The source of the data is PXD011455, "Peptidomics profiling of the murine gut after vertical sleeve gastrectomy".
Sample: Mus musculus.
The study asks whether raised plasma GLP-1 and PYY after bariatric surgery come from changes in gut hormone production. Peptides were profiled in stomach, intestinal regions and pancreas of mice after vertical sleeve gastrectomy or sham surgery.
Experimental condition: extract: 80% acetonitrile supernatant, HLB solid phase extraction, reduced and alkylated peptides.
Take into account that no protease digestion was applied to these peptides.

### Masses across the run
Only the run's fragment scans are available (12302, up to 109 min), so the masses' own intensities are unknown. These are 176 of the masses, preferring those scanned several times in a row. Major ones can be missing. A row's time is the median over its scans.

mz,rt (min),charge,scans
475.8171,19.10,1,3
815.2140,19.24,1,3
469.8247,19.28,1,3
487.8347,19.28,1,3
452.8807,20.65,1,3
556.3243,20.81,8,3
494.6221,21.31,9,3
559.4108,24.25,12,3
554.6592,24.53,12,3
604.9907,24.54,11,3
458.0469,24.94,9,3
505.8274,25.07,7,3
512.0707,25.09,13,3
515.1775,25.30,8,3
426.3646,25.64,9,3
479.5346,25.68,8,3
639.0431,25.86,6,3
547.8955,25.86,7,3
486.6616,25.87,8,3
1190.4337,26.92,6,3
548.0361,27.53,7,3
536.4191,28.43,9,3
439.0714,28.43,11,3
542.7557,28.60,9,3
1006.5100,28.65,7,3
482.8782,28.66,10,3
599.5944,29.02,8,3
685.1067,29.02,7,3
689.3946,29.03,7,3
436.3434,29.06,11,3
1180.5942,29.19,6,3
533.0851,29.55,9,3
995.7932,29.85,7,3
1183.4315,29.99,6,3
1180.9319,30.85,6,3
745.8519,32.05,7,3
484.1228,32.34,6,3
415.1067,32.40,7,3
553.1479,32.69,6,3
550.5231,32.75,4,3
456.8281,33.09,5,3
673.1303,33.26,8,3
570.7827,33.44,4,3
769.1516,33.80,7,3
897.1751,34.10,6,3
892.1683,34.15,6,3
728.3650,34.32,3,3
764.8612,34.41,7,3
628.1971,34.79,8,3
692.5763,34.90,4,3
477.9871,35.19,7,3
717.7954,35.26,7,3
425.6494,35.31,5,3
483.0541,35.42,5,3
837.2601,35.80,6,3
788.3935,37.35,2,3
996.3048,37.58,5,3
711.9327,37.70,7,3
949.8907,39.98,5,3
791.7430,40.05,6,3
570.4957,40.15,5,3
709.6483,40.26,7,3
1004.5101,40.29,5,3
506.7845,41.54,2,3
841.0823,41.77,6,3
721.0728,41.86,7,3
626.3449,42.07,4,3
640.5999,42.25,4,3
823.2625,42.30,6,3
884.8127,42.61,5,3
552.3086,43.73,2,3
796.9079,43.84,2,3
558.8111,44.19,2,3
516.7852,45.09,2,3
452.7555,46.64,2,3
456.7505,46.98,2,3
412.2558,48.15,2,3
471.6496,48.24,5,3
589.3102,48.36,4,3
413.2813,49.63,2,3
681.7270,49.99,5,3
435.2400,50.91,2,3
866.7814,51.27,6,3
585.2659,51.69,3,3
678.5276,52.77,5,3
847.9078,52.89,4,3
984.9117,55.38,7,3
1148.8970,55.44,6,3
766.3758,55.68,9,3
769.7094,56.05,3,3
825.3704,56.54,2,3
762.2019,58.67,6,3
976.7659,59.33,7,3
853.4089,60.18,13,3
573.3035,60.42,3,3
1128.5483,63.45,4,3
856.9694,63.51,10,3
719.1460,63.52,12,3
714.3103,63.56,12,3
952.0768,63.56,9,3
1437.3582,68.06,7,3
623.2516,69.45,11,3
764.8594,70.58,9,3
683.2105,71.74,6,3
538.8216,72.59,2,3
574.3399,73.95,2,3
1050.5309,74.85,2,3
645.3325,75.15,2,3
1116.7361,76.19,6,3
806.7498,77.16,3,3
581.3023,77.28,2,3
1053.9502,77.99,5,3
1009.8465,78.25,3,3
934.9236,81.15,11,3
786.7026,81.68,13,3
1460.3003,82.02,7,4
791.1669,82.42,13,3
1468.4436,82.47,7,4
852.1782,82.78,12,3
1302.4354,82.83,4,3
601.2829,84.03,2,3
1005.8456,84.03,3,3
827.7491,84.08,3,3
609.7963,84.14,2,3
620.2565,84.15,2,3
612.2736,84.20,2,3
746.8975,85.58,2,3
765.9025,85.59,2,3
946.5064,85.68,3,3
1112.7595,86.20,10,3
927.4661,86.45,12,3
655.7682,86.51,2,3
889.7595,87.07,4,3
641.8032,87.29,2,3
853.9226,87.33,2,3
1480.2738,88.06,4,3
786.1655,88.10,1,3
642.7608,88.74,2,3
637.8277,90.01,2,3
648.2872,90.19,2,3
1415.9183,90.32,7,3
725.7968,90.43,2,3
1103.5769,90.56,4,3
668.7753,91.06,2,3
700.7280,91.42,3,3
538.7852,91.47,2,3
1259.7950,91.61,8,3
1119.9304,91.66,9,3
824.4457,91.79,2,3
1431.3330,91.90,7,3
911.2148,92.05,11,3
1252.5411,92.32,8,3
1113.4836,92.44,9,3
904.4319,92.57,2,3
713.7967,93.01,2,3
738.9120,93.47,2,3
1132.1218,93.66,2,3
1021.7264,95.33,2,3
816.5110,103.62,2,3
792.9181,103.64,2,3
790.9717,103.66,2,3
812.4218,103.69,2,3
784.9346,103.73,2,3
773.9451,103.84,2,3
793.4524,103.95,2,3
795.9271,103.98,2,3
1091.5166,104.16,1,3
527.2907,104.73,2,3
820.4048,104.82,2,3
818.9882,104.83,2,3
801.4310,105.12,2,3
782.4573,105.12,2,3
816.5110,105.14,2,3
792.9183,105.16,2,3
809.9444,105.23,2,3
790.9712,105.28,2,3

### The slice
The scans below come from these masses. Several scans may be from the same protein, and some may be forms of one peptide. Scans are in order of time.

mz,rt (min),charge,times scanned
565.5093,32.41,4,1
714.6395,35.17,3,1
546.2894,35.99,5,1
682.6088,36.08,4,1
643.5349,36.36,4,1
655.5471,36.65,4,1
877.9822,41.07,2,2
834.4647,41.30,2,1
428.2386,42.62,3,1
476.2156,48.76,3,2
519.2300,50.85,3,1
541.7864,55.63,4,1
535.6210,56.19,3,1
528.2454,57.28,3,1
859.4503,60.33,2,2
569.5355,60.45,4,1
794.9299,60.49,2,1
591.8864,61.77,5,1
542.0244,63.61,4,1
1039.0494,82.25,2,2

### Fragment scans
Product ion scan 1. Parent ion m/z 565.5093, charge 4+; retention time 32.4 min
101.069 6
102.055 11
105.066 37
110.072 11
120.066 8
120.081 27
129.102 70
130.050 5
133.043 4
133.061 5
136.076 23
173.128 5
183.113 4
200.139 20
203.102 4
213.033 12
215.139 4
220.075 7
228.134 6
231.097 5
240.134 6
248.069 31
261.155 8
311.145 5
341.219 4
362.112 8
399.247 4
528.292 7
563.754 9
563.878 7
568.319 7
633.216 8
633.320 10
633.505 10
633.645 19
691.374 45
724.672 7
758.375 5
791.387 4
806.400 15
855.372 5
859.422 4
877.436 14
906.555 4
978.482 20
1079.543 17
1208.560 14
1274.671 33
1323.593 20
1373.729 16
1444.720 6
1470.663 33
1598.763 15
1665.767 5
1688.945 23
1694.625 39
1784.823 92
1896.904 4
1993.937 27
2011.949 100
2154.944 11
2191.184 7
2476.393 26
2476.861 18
Interpreted peaks: 120.066: y1 +T, 691.374: y6, 806.400: y7 +D, 877.436: y8 +A, 978.482: y9 +T, 1079.543: y10 +T, 1208.560: y11 +E, 1323.593: y12 +D, 1470.663: y13 +F, 1598.763: y14 +K, 1784.823: y16 +GE, 633.320: y17^3 +L, 2011.949: y18 +N, 724.672: y19^3 +C[Carbamidomethyl], 248.069: b2 +SC[Carbamidomethyl], 362.112: b3 +N, 102.055: y1-H2O, 231.097: y2-H2O, 859.422: y8-H2O, 1993.937: y18-H2O, 2154.944: y19-NH3, 220.075: a2, 200.139: int NL-CO, 203.102: int TT, 228.134: int NL, 120.081: imm(F), 133.043: imm(C(cam))
Candidate: SC[Carbamidomethyl]NLGEKFDETTADGRKTET [very strong, 99%]
From: Fatty acid-binding protein 5 (Fabp5, Q05816)

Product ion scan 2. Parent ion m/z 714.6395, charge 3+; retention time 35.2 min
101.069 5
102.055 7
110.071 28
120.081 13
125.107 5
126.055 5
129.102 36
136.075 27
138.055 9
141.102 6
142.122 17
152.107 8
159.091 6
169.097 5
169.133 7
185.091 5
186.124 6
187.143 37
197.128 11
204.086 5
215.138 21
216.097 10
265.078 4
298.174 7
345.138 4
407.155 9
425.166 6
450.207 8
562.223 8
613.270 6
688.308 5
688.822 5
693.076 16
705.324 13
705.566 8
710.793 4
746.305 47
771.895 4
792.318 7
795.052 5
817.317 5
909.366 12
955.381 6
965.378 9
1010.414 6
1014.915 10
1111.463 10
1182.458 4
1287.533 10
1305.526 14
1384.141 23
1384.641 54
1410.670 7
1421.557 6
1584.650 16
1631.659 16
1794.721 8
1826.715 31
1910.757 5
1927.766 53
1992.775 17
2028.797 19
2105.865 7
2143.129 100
Interpreted peaks: 425.166: y3 +QYD, 562.223: y4 +H, 746.305: y6 +PS, 909.366: y7 +Y, 1010.414: y8 +T, 1111.463: y9 +T, 1305.526: y11 +GH, 710.793: y12^2 +D, 792.318: y13^2 +Y, 1826.715: y15 +NE, 1927.766: y16 +T, 2028.797: y17 +T, 1014.915: y17^2, 215.138: b2 +LT, 407.155: y3-H2O, 1287.533: y11-H2O, 1910.757: y16-NH3, 955.381: y16-H2O^2, 197.128: b2-H2O, 298.174: b3-H2O, 187.143: a2, 185.091: int PS, 216.097: int TN, 345.138: int TNE, 450.207: int PSHQ, 613.270: int PSHQY, 101.069: imm(Q), 102.055: imm(E), 110.071: imm(H), 136.075: imm(Y)
Candidate: LTTNEYDGHTTYPSHQYD [very strong, 99%]
From: Flavin reductase (NADPH) (Blvrb, Q923D2)

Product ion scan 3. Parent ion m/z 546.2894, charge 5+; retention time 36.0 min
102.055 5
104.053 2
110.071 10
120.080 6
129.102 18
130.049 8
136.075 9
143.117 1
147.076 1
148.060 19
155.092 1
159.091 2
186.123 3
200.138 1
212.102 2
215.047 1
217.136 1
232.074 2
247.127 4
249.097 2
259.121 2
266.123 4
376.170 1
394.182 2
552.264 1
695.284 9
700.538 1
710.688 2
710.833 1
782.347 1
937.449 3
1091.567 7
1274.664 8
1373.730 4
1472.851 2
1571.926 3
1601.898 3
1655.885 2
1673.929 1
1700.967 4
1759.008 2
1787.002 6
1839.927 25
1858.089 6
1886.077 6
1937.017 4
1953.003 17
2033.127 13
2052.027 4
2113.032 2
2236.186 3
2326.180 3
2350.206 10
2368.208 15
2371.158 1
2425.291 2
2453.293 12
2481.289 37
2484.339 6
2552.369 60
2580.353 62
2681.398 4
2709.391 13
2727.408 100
Interpreted peaks: 148.060: y1 +E, 247.127: y2 +V, 2033.127: y18, 266.123: b2 +HQ, 394.182: b3 +Q, 695.284: b5 +WD, 1937.017: b16, 2368.208: b20, 2481.289: b21 +I, 2580.353: b22 +V, 130.049: y1-H2O, 1700.967: y15-H2O, 249.097: b2-NH3, 376.170: b3-H2O, 2350.206: b20-H2O, 2453.293: a21, 2552.369: a22, 2727.408: parent, 102.055: imm(E), 104.053: imm(M), 110.071: imm(H), 159.091: imm(W)
Candidate: HQQWDGKESTITRKLKDGKMIVE [strong, 90%]
From: Fatty acid-binding protein 5 (Fabp5, Q05816)

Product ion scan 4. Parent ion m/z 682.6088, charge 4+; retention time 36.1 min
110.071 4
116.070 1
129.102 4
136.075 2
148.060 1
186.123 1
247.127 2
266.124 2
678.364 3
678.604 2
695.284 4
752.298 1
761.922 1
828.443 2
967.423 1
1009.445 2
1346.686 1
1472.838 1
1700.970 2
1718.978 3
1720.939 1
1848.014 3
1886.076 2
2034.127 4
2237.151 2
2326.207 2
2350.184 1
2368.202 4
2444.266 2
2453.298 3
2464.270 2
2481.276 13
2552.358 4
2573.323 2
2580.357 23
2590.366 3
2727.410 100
The same neutral mass as scan 3, at another charge and at about the same time. Recurring here: that scan's b2, b5, b20, b21, b22, y1 and y2.
Interpreted peaks: 148.060: y1 +E, 247.127: y2 +V, 1718.978: y15, 1848.014: y16 +E, 2590.366: y22, 266.124: b2 +HQ, 695.284: b5 +QWD, 752.298: b6 +G, 1009.445: b8 +KE, 2237.151: b19, 2368.202: b20 +M, 2481.276: b21 +I, 2580.357: b22 +V, 1700.970: y15-H2O, 2444.266: y21-H2O, 2573.323: y22-NH3, 2350.184: b20-H2O, 2464.270: b21-NH3, 2453.298: a21, 2552.358: a22, 2727.410: parent, 110.071: imm(H)
Candidate: HQQWDGKESTITRKLKDGKMIVE [strong, 90%]
From: Fatty acid-binding protein 5 (Fabp5, Q05816)

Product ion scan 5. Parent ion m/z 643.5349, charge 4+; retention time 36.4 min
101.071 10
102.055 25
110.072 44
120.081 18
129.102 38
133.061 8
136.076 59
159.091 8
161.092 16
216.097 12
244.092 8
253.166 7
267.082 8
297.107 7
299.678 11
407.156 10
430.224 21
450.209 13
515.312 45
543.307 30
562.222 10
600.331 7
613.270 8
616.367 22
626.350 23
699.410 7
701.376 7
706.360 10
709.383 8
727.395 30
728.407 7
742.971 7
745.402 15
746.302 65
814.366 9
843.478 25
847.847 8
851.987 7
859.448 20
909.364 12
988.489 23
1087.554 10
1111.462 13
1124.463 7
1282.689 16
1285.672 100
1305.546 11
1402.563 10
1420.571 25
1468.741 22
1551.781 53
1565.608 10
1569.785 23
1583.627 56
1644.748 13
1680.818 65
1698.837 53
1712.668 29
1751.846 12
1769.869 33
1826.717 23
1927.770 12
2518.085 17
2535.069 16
Compared with scan 2, this peptide measures about 429.21 Da heavier. The peaks in common include scan 2's y4, y6, y7, y9, y11, y15 and y16.
Interpreted peaks: 297.107: y2 +YD, 562.222: y4 +HQ, 746.302: y6 +PS, 909.364: y7 +Y, 1111.462: y9 +TT, 1305.546: y11 +GH, 1420.571: y12 +D, 1583.627: y13 +Y, 1712.668: y14 +E, 1826.717: y15 +N, 1927.770: y16 +T, 430.224: b3 +LRC[Carbamidomethyl], 543.307: b4 +L, 745.402: b6 +TT, 859.448: b7 +N, 988.489: b8 +E, 407.156: y3-H2O, 1402.563: y12-H2O, 1565.608: y13-H2O, 847.847: y14-H2O^2, 253.166: b2-NH3, 626.350: b5-H2O, 727.395: b6-H2O, 1644.748: b14-H2O, 515.312: a4, 216.097: int TN, 244.092: int NE, 450.209: int PSHQ, 613.270: int PSHQY, 101.071: imm(Q), 102.055: imm(E), 110.072: imm(H), 136.076: imm(Y)
Candidate: LRC[Carbamidomethyl]LTTNEYDGHTTYPSHQYD [very strong, 99%]
From: Flavin reductase (NADPH) (Blvrb, Q923D2)

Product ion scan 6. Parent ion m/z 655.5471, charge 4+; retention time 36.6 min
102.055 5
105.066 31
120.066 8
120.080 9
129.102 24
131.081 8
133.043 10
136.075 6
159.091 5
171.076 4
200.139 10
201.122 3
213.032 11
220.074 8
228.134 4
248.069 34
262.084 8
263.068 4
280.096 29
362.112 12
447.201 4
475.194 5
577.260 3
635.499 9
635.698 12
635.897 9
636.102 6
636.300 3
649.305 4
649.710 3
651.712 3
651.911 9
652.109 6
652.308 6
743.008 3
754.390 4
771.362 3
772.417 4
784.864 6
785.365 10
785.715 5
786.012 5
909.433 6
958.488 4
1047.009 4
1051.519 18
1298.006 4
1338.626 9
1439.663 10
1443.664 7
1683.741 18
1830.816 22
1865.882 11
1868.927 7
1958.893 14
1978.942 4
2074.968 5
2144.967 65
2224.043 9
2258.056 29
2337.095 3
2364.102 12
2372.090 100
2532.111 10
Relative to scan 1, the neutral mass is about 360.15 Da heavier. Shared peaks include scan 1's b2, b3 and y1. Moved by the same mass: scan 1's y6 to 1051.519 (y9 here), y9 to 1338.626 (y12 here), y10 to 1439.663 (y13 here), y12 to 1683.741 (y15 here), y13 to 1830.816 (y16 here).
Interpreted peaks: 120.066: y1 +T, 280.096: y2 +C[Carbamidomethyl], 1051.519: y9, 1338.626: y12 +TAD, 1439.663: y13 +T, 784.864: y14^2 +E, 1683.741: y15 +D, 1830.816: y16 +F, 1958.893: y17 +K, 2144.967: y19 +GE, 2258.056: y20 +L, 2372.090: y21 +N, 2532.111: y22 +C[Carbamidomethyl], 248.069: b2 +SC[Carbamidomethyl], 362.112: b3 +N, 475.194: b4 +L, 102.055: y1-H2O, 262.084: y2-H2O, 220.074: a2, 447.201: a4, 200.139: int NL-CO, 201.122: int TV, 228.134: int NL, 120.080: imm(F), 133.043: imm(C(cam)), 785.365: y14^2+i
Candidate: SC[Carbamidomethyl]NLGEKFDETTADGRKTETVC[Carbamidomethyl]T [very strong, 99%]
From: Fatty acid-binding protein 5 (Fabp5, Q05816)

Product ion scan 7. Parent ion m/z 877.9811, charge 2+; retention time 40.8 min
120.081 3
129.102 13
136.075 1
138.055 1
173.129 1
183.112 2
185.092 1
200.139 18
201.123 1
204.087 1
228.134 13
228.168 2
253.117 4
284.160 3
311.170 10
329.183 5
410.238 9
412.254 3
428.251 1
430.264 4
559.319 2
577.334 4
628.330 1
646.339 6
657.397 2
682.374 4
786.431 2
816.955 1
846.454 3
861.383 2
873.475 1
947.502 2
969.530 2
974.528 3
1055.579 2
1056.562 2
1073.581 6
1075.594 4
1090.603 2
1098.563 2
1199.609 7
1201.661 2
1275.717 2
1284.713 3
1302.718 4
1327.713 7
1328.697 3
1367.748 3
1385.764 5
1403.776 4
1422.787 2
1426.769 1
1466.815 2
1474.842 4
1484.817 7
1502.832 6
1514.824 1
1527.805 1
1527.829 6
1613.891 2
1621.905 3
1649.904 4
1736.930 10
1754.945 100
Interpreted peaks: 253.117: y2 +FS, 682.374: y6, 969.530: y9 +STV, 1098.563: y10 +E, 1199.609: y11 +T, 1327.713: y12 +K, 1426.769: y13 +V, 1527.829: y14 +T, 228.134: b2 +NI, 329.183: b3 +T, 428.251: b4 +V, 657.397: b6 +KT, 786.431: b7 +E, 873.475: b8 +S, 974.528: b9 +T, 1073.581: b10 +V, 1201.661: b11 +K, 1302.718: b12 +T, 1403.776: b13 +T, 1502.832: b14 +V, 1649.904: b15 +F, 311.170: b3-H2O, 410.238: b4-H2O, 1055.579: b10-H2O, 1056.562: b10-NH3, 1284.713: b12-H2O, 1385.764: b13-H2O, 1484.817: b14-H2O, 816.955: b15-NH3^2, 200.139: a2, 1474.842: a14, 1621.905: a15, 1754.945: parent, 173.129: int TV-CO, 183.112: int TV-H2O, 201.123: int TV, 228.168: int VK, 430.264: int TVKT, 120.081: imm(F)
Candidate: NITVKTESTVKTTVFS [very strong, 99%]
From: Fatty acid-binding protein 5 (Fabp5, Q05816)

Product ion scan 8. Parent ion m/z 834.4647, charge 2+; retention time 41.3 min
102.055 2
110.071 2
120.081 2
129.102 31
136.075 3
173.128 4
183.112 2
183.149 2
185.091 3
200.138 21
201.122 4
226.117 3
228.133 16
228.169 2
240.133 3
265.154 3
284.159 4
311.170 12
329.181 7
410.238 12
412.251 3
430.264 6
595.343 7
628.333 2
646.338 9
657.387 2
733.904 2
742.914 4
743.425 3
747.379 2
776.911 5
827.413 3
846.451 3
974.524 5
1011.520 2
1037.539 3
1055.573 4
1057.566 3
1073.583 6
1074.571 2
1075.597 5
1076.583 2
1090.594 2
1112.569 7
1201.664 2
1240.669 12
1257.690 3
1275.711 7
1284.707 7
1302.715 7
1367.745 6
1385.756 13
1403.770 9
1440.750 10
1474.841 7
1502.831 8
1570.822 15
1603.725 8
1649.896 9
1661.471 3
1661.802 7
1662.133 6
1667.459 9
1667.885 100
Against scan 7, the neutral mass is about 87.03 Da lighter. The peaks in common include that scan's b3, b6, b9, b10, b11, b12, b13 and b14. Shifted by that mass: scan 7's y6 to 595.343 (y5 here), y10 to 1011.520 (y9 here), y11 to 1112.569 (y10 here), y12 to 1240.669 (y11 here).
Interpreted peaks: 265.154: y2 +VF, 595.343: y5 +KTT, 1011.520: y9, 1112.569: y10 +T, 1240.669: y11 +K, 228.133: b2 +NI, 329.181: b3 +T, 657.387: b6 +VKT, 974.524: b9 +EST, 1073.583: b10 +V, 1201.664: b11 +K, 1302.715: b12 +T, 1403.770: b13 +T, 1502.831: b14 +V, 311.170: b3-H2O, 410.238: b4-H2O, 1055.573: b10-H2O, 1284.707: b12-H2O, 1385.756: b13-H2O, 742.914: b14-H2O^2, 200.138: a2, 1474.841: a14, 430.264: int TVKT, 102.055: imm(E), 120.081: imm(F)
Candidate: NITVKTESTVKTTVF [very strong, 99%]
From: Fatty acid-binding protein 5 (Fabp5, Q05816)

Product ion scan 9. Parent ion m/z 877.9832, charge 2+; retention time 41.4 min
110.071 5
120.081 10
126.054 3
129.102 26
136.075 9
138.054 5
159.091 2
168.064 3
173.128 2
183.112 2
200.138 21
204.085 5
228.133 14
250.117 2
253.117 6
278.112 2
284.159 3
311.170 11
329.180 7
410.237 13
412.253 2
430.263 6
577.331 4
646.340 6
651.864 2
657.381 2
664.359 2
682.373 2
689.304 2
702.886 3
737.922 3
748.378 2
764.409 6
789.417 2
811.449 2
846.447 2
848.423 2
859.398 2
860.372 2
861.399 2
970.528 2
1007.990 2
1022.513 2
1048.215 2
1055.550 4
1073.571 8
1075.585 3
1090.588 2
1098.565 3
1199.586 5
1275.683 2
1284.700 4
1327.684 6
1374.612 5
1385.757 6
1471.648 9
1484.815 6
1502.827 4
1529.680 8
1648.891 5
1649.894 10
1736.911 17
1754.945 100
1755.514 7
The same precursor as scan 7. Shared peaks include scan 7's b10, b14, b15, y2, y6, y10, y11 and y12.
Interpreted peaks: 253.117: y2 +FS, 682.373: y6, 1098.565: y10, 1199.586: y11 +T, 1327.684: y12 +K, 664.359: y12^2, 764.409: y14^2 +TV, 228.133: b2 +NI, 329.180: b3 +T, 657.381: b6 +VKT, 1073.571: b10, 651.864: b12^2 +KT, 1502.827: b14 +TV, 1649.894: b15 +F, 311.170: b3-H2O, 410.237: b4-H2O, 1055.550: b10-H2O, 1284.700: b12-H2O, 1385.757: b13-H2O, 1484.815: b14-H2O, 200.138: a2, 1754.945: parent, 430.263: int TVKT, 120.081: imm(F)
Candidate: NITVKTESTVKTTVFS [very strong, 99%]
From: Fatty acid-binding protein 5 (Fabp5, Q05816)

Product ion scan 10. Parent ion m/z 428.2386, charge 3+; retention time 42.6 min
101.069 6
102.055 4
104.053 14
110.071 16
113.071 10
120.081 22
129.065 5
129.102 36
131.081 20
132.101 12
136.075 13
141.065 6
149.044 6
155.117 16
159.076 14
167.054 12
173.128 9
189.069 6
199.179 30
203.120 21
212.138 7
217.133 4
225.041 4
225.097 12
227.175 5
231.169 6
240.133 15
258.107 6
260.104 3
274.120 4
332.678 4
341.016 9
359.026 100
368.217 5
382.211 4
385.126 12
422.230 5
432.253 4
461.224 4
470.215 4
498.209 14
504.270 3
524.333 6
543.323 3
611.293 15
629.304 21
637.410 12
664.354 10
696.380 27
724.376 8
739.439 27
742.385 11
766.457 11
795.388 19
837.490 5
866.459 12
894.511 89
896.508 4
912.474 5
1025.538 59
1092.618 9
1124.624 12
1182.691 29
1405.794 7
Interpreted peaks: 132.101: y1 +L, 231.169: y2 +V, 524.333: y4 +RH, 637.410: y5 +I, 766.457: y6 +E, 837.490: y7 +A, 894.511: y8 +G, 1124.624: y10 +VM, 159.076: b2 +GT, 504.270: y9-H2O^2, 141.065: b2-H2O, 240.133: b3-H2O, 131.081: a2, 422.230: parent-H2O^3, 258.107: int GAE, 260.104: int MGA, 102.055: imm(E), 104.053: imm(M), 110.071: imm(H)
Candidate: GTVMGAEIRHVL [strong, 90%]
From: Myosin light polypeptide 6 (Myl6, Q60605) (or a close relative)

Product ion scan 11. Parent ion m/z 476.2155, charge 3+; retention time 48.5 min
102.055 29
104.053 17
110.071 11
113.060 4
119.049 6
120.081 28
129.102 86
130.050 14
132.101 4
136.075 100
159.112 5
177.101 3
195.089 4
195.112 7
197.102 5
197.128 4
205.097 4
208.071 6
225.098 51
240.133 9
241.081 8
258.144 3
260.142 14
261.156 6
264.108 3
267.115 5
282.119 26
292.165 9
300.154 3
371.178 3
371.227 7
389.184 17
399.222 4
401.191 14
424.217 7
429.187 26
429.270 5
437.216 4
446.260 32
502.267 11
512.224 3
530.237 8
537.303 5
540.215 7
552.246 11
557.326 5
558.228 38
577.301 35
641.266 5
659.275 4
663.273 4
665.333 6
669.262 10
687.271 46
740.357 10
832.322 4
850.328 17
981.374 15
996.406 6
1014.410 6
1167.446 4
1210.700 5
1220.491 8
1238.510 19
Interpreted peaks: 446.260: y4, 577.301: y5 +M, 740.357: y6 +Y, 225.098: b2 +SH, 282.119: b3 +G, 429.187: b4 +F, 558.228: b5 +E, 687.271: b6 +E, 850.328: b7 +Y, 981.374: b8 +M, 1238.510: b10 +KE, 300.154: y3-H2O, 264.108: b3-H2O, 540.215: b5-H2O, 669.262: b6-H2O, 832.322: b7-H2O, 1220.491: b10-H2O, 197.102: a2, 401.191: a4, 530.237: a5, 659.275: a6, 177.101: int GF-CO, 195.089: int HG, 205.097: int GF, 240.133: int KE-H2O, 258.144: int KE, 260.142: int MK, 371.227: int KEL, 389.184: int MKE, 502.267: int MKEL, 552.246: int EYMK, 102.055: imm(E), 104.053: imm(M), 110.071: imm(H), 120.081: imm(F), 136.075: imm(Y)
Candidate: SHGFEEYMKELG [very strong, 99%]
From: Fatty acid-binding protein 5 (Fabp5, Q05816)

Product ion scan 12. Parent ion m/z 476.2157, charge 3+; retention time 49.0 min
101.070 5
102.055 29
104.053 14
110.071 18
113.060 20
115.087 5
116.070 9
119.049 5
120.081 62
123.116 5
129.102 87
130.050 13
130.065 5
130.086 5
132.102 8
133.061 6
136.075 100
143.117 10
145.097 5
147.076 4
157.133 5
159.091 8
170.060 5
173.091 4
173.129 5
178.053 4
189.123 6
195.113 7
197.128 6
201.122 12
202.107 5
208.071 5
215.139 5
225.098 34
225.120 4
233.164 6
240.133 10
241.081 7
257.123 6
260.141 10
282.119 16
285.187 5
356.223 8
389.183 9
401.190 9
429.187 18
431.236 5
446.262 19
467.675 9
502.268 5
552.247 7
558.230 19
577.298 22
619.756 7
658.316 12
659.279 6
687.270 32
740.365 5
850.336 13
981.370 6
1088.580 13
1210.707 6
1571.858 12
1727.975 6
Same precursor as scan 11. Shared peaks include scan 11's b4, b5, b6, b7, b8, y4, y5 and y6.
Interpreted peaks: 189.123: y2 +LG, 446.262: y4 +KE, 577.298: y5 +M, 740.365: y6 +Y, 225.098: b2 +SH, 282.119: b3 +G, 429.187: b4 +F, 558.230: b5 +E, 687.270: b6 +E, 850.336: b7 +Y, 981.370: b8 +M, 619.756: b10^2 +KE, 401.190: a4, 659.279: a6, 260.141: int MK, 389.183: int MKE, 502.268: int MKEL, 552.247: int EYMK, 102.055: imm(E), 104.053: imm(M), 110.071: imm(H), 120.081: imm(F), 136.075: imm(Y)
Candidate: SHGFEEYMKELG [very strong, 99%]
From: Fatty acid-binding protein 5 (Fabp5, Q05816)

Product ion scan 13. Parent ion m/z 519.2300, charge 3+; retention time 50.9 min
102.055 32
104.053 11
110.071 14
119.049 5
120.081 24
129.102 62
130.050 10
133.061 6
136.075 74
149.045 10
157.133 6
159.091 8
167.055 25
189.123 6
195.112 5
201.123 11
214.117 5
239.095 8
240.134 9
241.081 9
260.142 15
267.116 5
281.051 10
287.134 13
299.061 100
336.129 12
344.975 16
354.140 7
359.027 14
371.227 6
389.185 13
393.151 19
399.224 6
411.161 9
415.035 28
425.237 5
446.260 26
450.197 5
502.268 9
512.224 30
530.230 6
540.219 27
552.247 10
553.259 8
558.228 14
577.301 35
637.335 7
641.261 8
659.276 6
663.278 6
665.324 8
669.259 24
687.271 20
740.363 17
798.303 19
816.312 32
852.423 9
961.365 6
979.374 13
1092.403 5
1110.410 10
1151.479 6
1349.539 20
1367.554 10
Against scan 12, the neutral mass is about 129.04 Da heavier. Recurring here: that scan's y2, y4, y5 and y6. Shifted by that mass: scan 12's b2 to 354.140 (b3 here), b3 to 411.161 (b4 here), b4 to 558.228 (b5 here), b5 to 687.271 (b6 here), b6 to 816.312 (b7 here).
Interpreted peaks: 189.123: y2 +LG, 446.260: y4 +KE, 577.301: y5 +M, 740.363: y6 +Y, 354.140: b3 +ESH, 411.161: b4 +G, 558.228: b5 +F, 687.271: b6 +E, 816.312: b7 +E, 979.374: b8 +Y, 1110.410: b9 +M, 1367.554: b11 +KE, 336.129: b3-H2O, 393.151: b4-H2O, 540.219: b5-H2O, 669.259: b6-H2O, 798.303: b7-H2O, 961.365: b8-H2O, 1092.403: b9-H2O, 1349.539: b11-H2O, 102.055: a1, 659.276: a6, 260.142: int MK, 371.227: int KEL, 389.185: int MKE, 502.268: int MKEL, 552.247: int EYMK, 104.053: imm(M), 110.071: imm(H), 120.081: imm(F), 136.075: imm(Y)
Candidate: ESHGFEEYMKELG [very strong, 99%]
From: Fatty acid-binding protein 5 (Fabp5, Q05816)

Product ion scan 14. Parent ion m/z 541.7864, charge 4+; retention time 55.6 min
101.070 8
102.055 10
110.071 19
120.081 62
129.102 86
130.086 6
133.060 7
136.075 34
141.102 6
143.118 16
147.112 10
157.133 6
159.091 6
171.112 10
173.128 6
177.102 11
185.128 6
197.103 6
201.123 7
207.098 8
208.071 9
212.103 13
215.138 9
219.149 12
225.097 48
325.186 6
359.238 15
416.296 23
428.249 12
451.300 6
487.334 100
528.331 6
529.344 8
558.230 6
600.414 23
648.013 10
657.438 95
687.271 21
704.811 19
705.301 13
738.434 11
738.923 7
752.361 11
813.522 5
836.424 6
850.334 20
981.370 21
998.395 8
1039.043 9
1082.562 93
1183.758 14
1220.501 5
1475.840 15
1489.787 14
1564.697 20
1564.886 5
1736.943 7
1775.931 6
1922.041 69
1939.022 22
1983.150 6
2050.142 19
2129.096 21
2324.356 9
Compared with scan 12, this peptide measures about 737.49 Da heavier. Shared peaks include that scan's b2, b5, b6, b7 and b8. Shifted by that mass: that scan's y4 to 1183.758 (y11 here).
Interpreted peaks: 147.112: y1 +K, 416.296: y3 +LR, 487.334: y4 +A, 600.414: y5 +L, 657.438: y6 +G, 813.522: y8 +GV, 528.331: y10^2 +EL, 1183.758: y11 +K, 1039.043: y18^2, 225.097: b2 +SH, 558.230: b5 +GFE, 687.271: b6 +E, 850.334: b7 +Y, 981.370: b8 +M, 704.811: b12^2, 1564.697: b14 +VG, 129.102: y1-H2O, 130.086: y1-NH3, 1220.501: b10-H2O, 197.103: a2, 1082.562: parent^2, 143.118: int LG-CO, 157.133: int LA-CO, 171.112: int LG, 185.128: int LA, 428.249: int KELG, 102.055: imm(E), 110.071: imm(H), 120.081: imm(F), 136.075: imm(Y)
Candidate: SHGFEEYMKELGVGLALRK [very strong, 99%]
From: Fatty acid-binding protein 5 (Fabp5, Q05816)

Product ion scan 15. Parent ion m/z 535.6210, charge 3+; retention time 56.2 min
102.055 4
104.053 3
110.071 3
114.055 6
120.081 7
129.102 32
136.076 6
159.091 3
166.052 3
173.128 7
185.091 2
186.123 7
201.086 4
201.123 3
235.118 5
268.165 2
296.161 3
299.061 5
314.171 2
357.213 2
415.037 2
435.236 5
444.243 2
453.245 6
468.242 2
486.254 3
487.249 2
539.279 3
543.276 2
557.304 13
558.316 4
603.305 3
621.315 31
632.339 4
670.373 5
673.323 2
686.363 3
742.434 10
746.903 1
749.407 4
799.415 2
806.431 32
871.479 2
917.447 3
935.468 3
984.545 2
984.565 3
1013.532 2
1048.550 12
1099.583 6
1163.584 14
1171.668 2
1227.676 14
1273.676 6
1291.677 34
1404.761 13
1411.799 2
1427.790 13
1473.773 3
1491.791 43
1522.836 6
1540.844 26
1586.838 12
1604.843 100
Interpreted peaks: 166.052: y1 +M[Oxidation], 435.236: y3 +RL, 621.315: y4 +W, 749.407: y5 +K, 806.431: y6 +G, 935.468: y7 +E, 468.242: y7^2, 1048.550: y8 +L, 1163.584: y9 +D, 1291.677: y10 +K, 1404.761: y11 +L, 1491.791: y12 +S, 114.055: b1 +[Acetyl]-A, 201.086: b2 +S, 314.171: b3 +L, 670.373: b6 +KDL, 799.415: b7 +E, 603.305: y4-H2O, 742.434: y6-CH4SO, 871.479: y7-CH4SO, 1099.583: y9-CH4SO, 1227.676: y10-CH4SO, 1273.676: y10-H2O, 1427.790: y12-CH4SO, 1473.773: y12-H2O, 296.161: b3-H2O, 539.279: b5-H2O, 1604.843: parent, 173.128: int SL-CO, 186.123: int GK, 201.123: int SL, 357.213: int LKD, 444.243: int SLKD, 486.254: int KDLE, 102.055: imm(E), 104.053: imm(M), 159.091: imm(W)
Candidate: [Acetyl]-ASLKDLEGKWRLM[Oxidation] [very strong, 99%]
From: Fatty acid-binding protein 5 (Fabp5, Q05816)

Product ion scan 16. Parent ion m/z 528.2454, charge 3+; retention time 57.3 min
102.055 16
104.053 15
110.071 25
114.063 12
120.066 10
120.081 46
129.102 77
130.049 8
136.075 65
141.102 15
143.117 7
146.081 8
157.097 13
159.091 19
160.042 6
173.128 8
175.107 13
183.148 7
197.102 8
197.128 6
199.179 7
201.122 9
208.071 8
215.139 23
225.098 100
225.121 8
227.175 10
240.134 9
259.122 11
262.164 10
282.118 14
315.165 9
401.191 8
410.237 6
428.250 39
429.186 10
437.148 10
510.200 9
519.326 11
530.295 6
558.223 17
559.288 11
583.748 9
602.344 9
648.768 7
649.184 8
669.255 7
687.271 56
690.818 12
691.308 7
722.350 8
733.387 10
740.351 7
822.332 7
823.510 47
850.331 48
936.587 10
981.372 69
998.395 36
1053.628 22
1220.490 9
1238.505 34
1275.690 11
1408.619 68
Against scan 12, the neutral mass is about 156.09 Da heavier. Shared peaks include that scan's b2, b3, b4, b5, b6, b7 and b8. Shifted by that mass: scan 12's y4 to 602.344 (y6 here), y5 to 733.387 (y7 here).
Interpreted peaks: 175.107: y2 +VG, 602.344: y6, 733.387: y7 +M, 225.098: b2 +SH, 282.118: b3 +G, 429.186: b4 +F, 558.223: b5 +E, 687.271: b6 +E, 850.331: b7 +Y, 981.372: b8 +M, 1238.505: b10 +KE, 1408.619: b12 +LG, 157.097: y2-H2O, 669.255: b6-H2O, 1220.490: b10-H2O, 197.102: a2, 401.191: a4, 822.332: a7, 428.250: int KELG, 102.055: imm(E), 104.053: imm(M), 110.071: imm(H), 120.081: imm(F), 136.075: imm(Y)
Candidate: SHGFEEYMKELGVG [very strong, 99%]
From: Fatty acid-binding protein 5 (Fabp5, Q05816)

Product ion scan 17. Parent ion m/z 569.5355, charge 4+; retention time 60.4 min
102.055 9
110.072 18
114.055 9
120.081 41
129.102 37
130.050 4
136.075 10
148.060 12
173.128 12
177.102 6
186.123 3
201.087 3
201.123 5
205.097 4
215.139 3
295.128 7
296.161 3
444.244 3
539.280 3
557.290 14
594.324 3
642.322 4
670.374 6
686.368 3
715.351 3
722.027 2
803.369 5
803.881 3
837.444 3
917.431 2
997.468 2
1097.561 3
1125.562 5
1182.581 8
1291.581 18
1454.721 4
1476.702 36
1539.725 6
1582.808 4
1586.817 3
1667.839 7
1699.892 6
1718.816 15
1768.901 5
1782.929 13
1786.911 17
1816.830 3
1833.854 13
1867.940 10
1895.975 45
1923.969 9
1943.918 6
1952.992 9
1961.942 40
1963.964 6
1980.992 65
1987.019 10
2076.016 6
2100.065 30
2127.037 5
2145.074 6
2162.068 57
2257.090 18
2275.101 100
Relative to scan 15, this peptide measures about 670.27 Da heavier. Recurring here: scan 15's b1, b2 and b6. Shifted by that mass, divided by the ion's charge: that scan's y4 to 1291.581 (y10 here), y6 to 1476.702 (y12 here), y7^2 to 803.369 (y13^2 here), y8 to 1718.816 (y14 here), y9 to 1833.854 (y15 here).
Interpreted peaks: 148.060: y1 +E, 295.128: y2 +F, 1291.581: y10, 1476.702: y12 +GK, 803.369: y13^2 +E, 1718.816: y14 +L, 1833.854: y15 +D, 917.431: y15^2, 1961.942: y16 +K, 2162.068: y18 +SL, 114.055: b1 +[Acetyl]-A, 201.087: b2 +S, 557.290: b5 +LKD, 670.374: b6 +L, 1699.892: b14, 1786.911: b15 +S, 1923.969: b16 +H, 1980.992: b17 +G, 130.050: y1-H2O, 1816.830: y15-NH3, 296.161: b3-H2O, 539.280: b5-H2O, 1768.901: b15-H2O, 1963.964: b17-NH3, 1895.975: a16, 1952.992: a17, 2275.101: parent, 173.128: int SL-CO, 177.102: int GF-CO, 186.123: int GK, 201.123: int SL, 205.097: int GF, 444.244: int SLKD, 102.055: imm(E), 110.072: imm(H), 120.081: imm(F)
Candidate: [Acetyl]-ASLKDLEGKWRLMESHGFE [very strong, 99%]
From: Fatty acid-binding protein 5 (Fabp5, Q05816)

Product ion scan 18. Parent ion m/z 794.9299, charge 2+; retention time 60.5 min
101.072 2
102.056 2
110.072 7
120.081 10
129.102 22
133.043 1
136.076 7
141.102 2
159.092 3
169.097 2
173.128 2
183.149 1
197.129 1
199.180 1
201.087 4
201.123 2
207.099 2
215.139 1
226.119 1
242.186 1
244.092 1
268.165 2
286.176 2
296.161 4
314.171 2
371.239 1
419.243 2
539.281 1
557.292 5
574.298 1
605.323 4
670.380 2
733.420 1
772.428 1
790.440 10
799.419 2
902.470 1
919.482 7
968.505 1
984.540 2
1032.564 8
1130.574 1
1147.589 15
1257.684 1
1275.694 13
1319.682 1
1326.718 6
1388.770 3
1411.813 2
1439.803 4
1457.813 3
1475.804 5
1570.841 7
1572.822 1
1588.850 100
Compared with scan 15, this peptide measures about 16.00 Da lighter. The peaks in common include that scan's b2, b3, b6 and b7. Shifted by that mass: that scan's y3 to 419.243, y4 to 605.323, y5 to 733.420, y6 to 790.440, y7 to 919.482.
Interpreted peaks: 419.243: y3 +RLM, 605.323: y4 +W, 733.420: y5 +K, 790.440: y6 +G, 919.482: y7 +E, 1032.564: y8 +L, 1147.589: y9 +D, 574.298: y9^2, 1275.694: y10 +K, 1388.770: y11 +L, 1475.804: y12 +S, 201.087: b2 +[Acetyl]-AS, 314.171: b3 +L, 557.292: b5 +KD, 670.380: b6 +L, 799.419: b7 +E, 984.540: b9 +GK, 1326.718: b11 +WR, 1439.803: b12 +L, 1130.574: y9-NH3, 1257.684: y10-H2O, 296.161: b3-H2O, 539.281: b5-H2O, 286.176: a3, 1411.813: a12, 1588.850: parent, 102.056: imm(E), 159.092: imm(W)
Candidate: [Acetyl]-ASLKDLEGKWRLM [very strong, 99%]
From: Fatty acid-binding protein 5 (Fabp5, Q05816)

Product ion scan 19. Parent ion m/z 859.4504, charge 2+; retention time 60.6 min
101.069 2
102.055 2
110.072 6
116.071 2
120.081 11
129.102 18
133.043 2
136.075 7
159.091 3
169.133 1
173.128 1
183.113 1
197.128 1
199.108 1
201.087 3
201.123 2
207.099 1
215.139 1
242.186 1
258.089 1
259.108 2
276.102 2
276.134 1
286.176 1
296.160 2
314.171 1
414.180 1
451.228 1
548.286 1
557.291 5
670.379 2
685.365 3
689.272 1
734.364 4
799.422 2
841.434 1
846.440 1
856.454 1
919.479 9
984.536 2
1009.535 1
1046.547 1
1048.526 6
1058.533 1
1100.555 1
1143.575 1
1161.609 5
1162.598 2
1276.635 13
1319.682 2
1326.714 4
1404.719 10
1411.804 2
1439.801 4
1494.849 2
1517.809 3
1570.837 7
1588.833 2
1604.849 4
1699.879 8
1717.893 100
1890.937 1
Relative to scan 18, this peptide measures about 129.04 Da heavier. Recurring here: that scan's b2, b3, b5, b6, b7, b9, b11 and b12. Moved by the same mass: scan 18's y3 to 548.286 (y4 here), y4 to 734.364 (y5 here), y6 to 919.479 (y7 here), y7 to 1048.526 (y8 here), y8 to 1161.609 (y9 here).
Interpreted peaks: 548.286: y4, 734.364: y5 +W, 919.479: y7 +GK, 1048.526: y8 +E, 1161.609: y9 +L, 1276.635: y10 +D, 1404.719: y11 +K, 1517.809: y12 +L, 1604.849: y13 +S, 201.087: b2 +[Acetyl]-AS, 314.171: b3 +L, 557.291: b5 +KD, 670.379: b6 +L, 799.422: b7 +E, 984.536: b9 +GK, 1326.714: b11 +WR, 1439.801: b12 +L, 1570.837: b13 +M, 296.160: b3-H2O, 286.176: a3, 1411.804: a12, 1717.893: parent, 102.055: imm(E), 159.091: imm(W)
Candidate: [Acetyl]-ASLKDLEGKWRLME [very strong, 99%]
From: Fatty acid-binding protein 5 (Fabp5, Q05816)

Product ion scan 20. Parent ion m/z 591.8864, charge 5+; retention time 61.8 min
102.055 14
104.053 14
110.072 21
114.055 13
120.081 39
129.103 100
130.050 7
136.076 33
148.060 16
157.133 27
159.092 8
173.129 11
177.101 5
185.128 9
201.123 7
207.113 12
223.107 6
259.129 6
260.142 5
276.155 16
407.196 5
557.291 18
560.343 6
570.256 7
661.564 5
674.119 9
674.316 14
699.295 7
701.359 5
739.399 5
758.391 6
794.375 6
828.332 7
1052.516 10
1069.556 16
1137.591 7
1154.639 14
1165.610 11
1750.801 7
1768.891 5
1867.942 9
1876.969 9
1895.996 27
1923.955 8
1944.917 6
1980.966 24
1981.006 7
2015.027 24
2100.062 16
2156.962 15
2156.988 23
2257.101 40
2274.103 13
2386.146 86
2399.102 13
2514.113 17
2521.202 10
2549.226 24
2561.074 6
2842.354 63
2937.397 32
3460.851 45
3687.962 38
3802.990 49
Relative to scan 17, the neutral mass is about 680.28 Da heavier. Recurring here: that scan's b1, b5, b16, b17 and y1. Moved by the same mass: that scan's y12 to 2156.988 (y17 here), y14 to 2399.102 (y19 here), y15 to 2514.113 (y20 here), y18 to 2842.354 (y23 here).
Interpreted peaks: 148.060: y1 +E, 276.155: y2 +K, 407.196: y3 +M, 570.256: y4 +Y, 699.295: y5 +E, 828.332: y6 +E, 2156.988: y17, 2399.102: y19 +LE, 2514.113: y20 +D, 2842.354: y23 +SLK, 114.055: b1 +[Acetyl]-A, 557.291: b5, 1923.955: b16, 1981.006: b17 +G, 2257.101: b19 +FE, 2386.146: b20 +E, 2549.226: b21 +Y, 130.050: y1-H2O, 259.129: y2-NH3, 1768.891: b15-H2O, 2521.202: a21, 173.129: int SL-CO, 201.123: int SL, 260.142: int MK, 102.055: imm(E), 104.053: imm(M), 110.072: imm(H), 120.081: imm(F), 136.076: imm(Y), 159.092: imm(W)
Candidate: [Acetyl]-ASLKDLEGKWRLMESHGFEEYMKE [very strong, 99%]
From: Fatty acid-binding protein 5 (Fabp5, Q05816)

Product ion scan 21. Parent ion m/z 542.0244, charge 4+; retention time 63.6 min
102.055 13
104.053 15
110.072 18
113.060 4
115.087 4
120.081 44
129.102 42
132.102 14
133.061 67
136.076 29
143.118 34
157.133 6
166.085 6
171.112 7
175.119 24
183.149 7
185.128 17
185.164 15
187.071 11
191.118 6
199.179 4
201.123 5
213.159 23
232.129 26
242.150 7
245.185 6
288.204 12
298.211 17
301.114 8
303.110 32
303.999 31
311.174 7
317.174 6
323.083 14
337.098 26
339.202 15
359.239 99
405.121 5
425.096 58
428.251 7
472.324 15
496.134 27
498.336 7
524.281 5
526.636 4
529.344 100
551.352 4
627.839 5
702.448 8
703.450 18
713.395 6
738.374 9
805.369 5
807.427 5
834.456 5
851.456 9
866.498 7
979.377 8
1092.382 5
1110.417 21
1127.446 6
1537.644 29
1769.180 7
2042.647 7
Interpreted peaks: 175.119: y1 +R, 288.204: y2 +L, 359.239: y3 +A, 472.324: y4 +L, 529.344: y5 +G, 979.377: b8, 1110.417: b9 +M, 102.055: a1, 242.150: int GLA, 298.211: int LAL, 428.251: int KELG, 104.053: imm(M), 110.072: imm(H), 120.081: imm(F), 136.076: imm(Y)
Candidate: ESHGFEEYMKELGVGLALR [strong, 90%]
From: Fatty acid-binding protein 5 (Fabp5, Q05816)

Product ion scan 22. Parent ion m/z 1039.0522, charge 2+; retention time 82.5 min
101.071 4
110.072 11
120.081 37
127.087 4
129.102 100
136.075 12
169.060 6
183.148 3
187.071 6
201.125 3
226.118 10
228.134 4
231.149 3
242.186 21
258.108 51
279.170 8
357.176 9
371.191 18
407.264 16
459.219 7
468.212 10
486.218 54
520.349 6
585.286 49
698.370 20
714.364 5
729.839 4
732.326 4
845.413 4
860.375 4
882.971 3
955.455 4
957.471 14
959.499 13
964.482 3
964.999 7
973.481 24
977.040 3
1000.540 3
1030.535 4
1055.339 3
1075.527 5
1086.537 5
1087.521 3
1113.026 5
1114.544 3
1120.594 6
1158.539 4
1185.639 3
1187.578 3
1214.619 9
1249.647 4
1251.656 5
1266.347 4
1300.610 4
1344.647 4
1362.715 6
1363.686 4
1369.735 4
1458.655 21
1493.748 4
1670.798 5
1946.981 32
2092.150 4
Interpreted peaks: 279.170: y2 +FL, 407.264: y3 +K, 520.349: y4 +L, 1251.656: y10, 187.071: b2 +[Acetyl]-SG, 258.108: b3 +A, 371.191: b4 +L, 486.218: b5 +D, 585.286: b6 +V, 698.370: b7 +L, 957.471: b9 +QM, 1214.619: b11 +KE, 1458.655: b13 +ED, 729.839: b13^2, 1670.798: b15 +VL, 973.481: b17^2 +KF, 169.060: b2-H2O, 468.212: b5-H2O, 964.482: b17-H2O^2, 964.999: b17-NH3^2, 1030.535: parent-NH3^2, 242.186: int LK, 357.176: int GALD, 101.071: imm(Q), 120.081: imm(F)
Candidate: [Acetyl]-SGALDVLQMKEEDVLKFL [very strong, 99%]
From: Small ribosomal subunit protein uS2 (Rpsa, P14206)

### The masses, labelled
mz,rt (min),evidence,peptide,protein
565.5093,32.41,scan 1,SC[Carbamidomethyl]NLGEKFDETTADGRKTET,Fabp5
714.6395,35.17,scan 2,LTTNEYDGHTTYPSHQYD,Blvrb
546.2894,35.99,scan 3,HQQWDGKESTITRKLKDGKMIVE,Fabp5
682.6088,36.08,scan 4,HQQWDGKESTITRKLKDGKMIVE,Fabp5
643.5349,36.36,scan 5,LRC[Carbamidomethyl]LTTNEYDGHTTYPSHQYD,Blvrb
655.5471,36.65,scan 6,SC[Carbamidomethyl]NLGEKFDETTADGRKTETVC[Carbamidomethyl]T,Fabp5
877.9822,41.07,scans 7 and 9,NITVKTESTVKTTVFS,Fabp5
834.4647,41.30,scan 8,NITVKTESTVKTTVF,Fabp5
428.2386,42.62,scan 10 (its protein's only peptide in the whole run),GTVMGAEIRHVL,Myl6 (or a close relative) (rests on one peptide)
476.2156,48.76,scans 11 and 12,SHGFEEYMKELG,Fabp5
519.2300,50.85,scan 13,ESHGFEEYMKELG,Fabp5
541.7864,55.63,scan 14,SHGFEEYMKELGVGLALRK,Fabp5
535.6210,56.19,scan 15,[Acetyl]-ASLKDLEGKWRLM[Oxidation],Fabp5
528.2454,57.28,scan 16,SHGFEEYMKELGVG,Fabp5
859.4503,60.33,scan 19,[Acetyl]-ASLKDLEGKWRLME,Fabp5
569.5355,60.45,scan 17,[Acetyl]-ASLKDLEGKWRLMESHGFE,Fabp5
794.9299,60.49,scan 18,[Acetyl]-ASLKDLEGKWRLM,Fabp5
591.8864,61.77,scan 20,[Acetyl]-ASLKDLEGKWRLMESHGFEEYMKE,Fabp5
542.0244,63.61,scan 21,ESHGFEEYMKELGVGLALR,Fabp5
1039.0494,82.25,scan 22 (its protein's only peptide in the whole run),[Acetyl]-SGALDVLQMKEEDVLKFL,Rpsa (rests on one peptide)

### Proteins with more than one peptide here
- Scans 1, 3, 4, 6, 7, 8, 9, 11, 12, 13, 14, 15, 16, 17, 18, 19, 20 and 21: 14 peptides of Fatty acid-binding protein 5 (Fabp5, Q05816). These scans cover residues 2-34, 51-88 and 97-119 of its 135 residues.
- Scans 2 and 5: 2 peptides of Flavin reductase (NADPH) (Blvrb, Q923D2). These scans cover residues 186-206 of its 206 residues.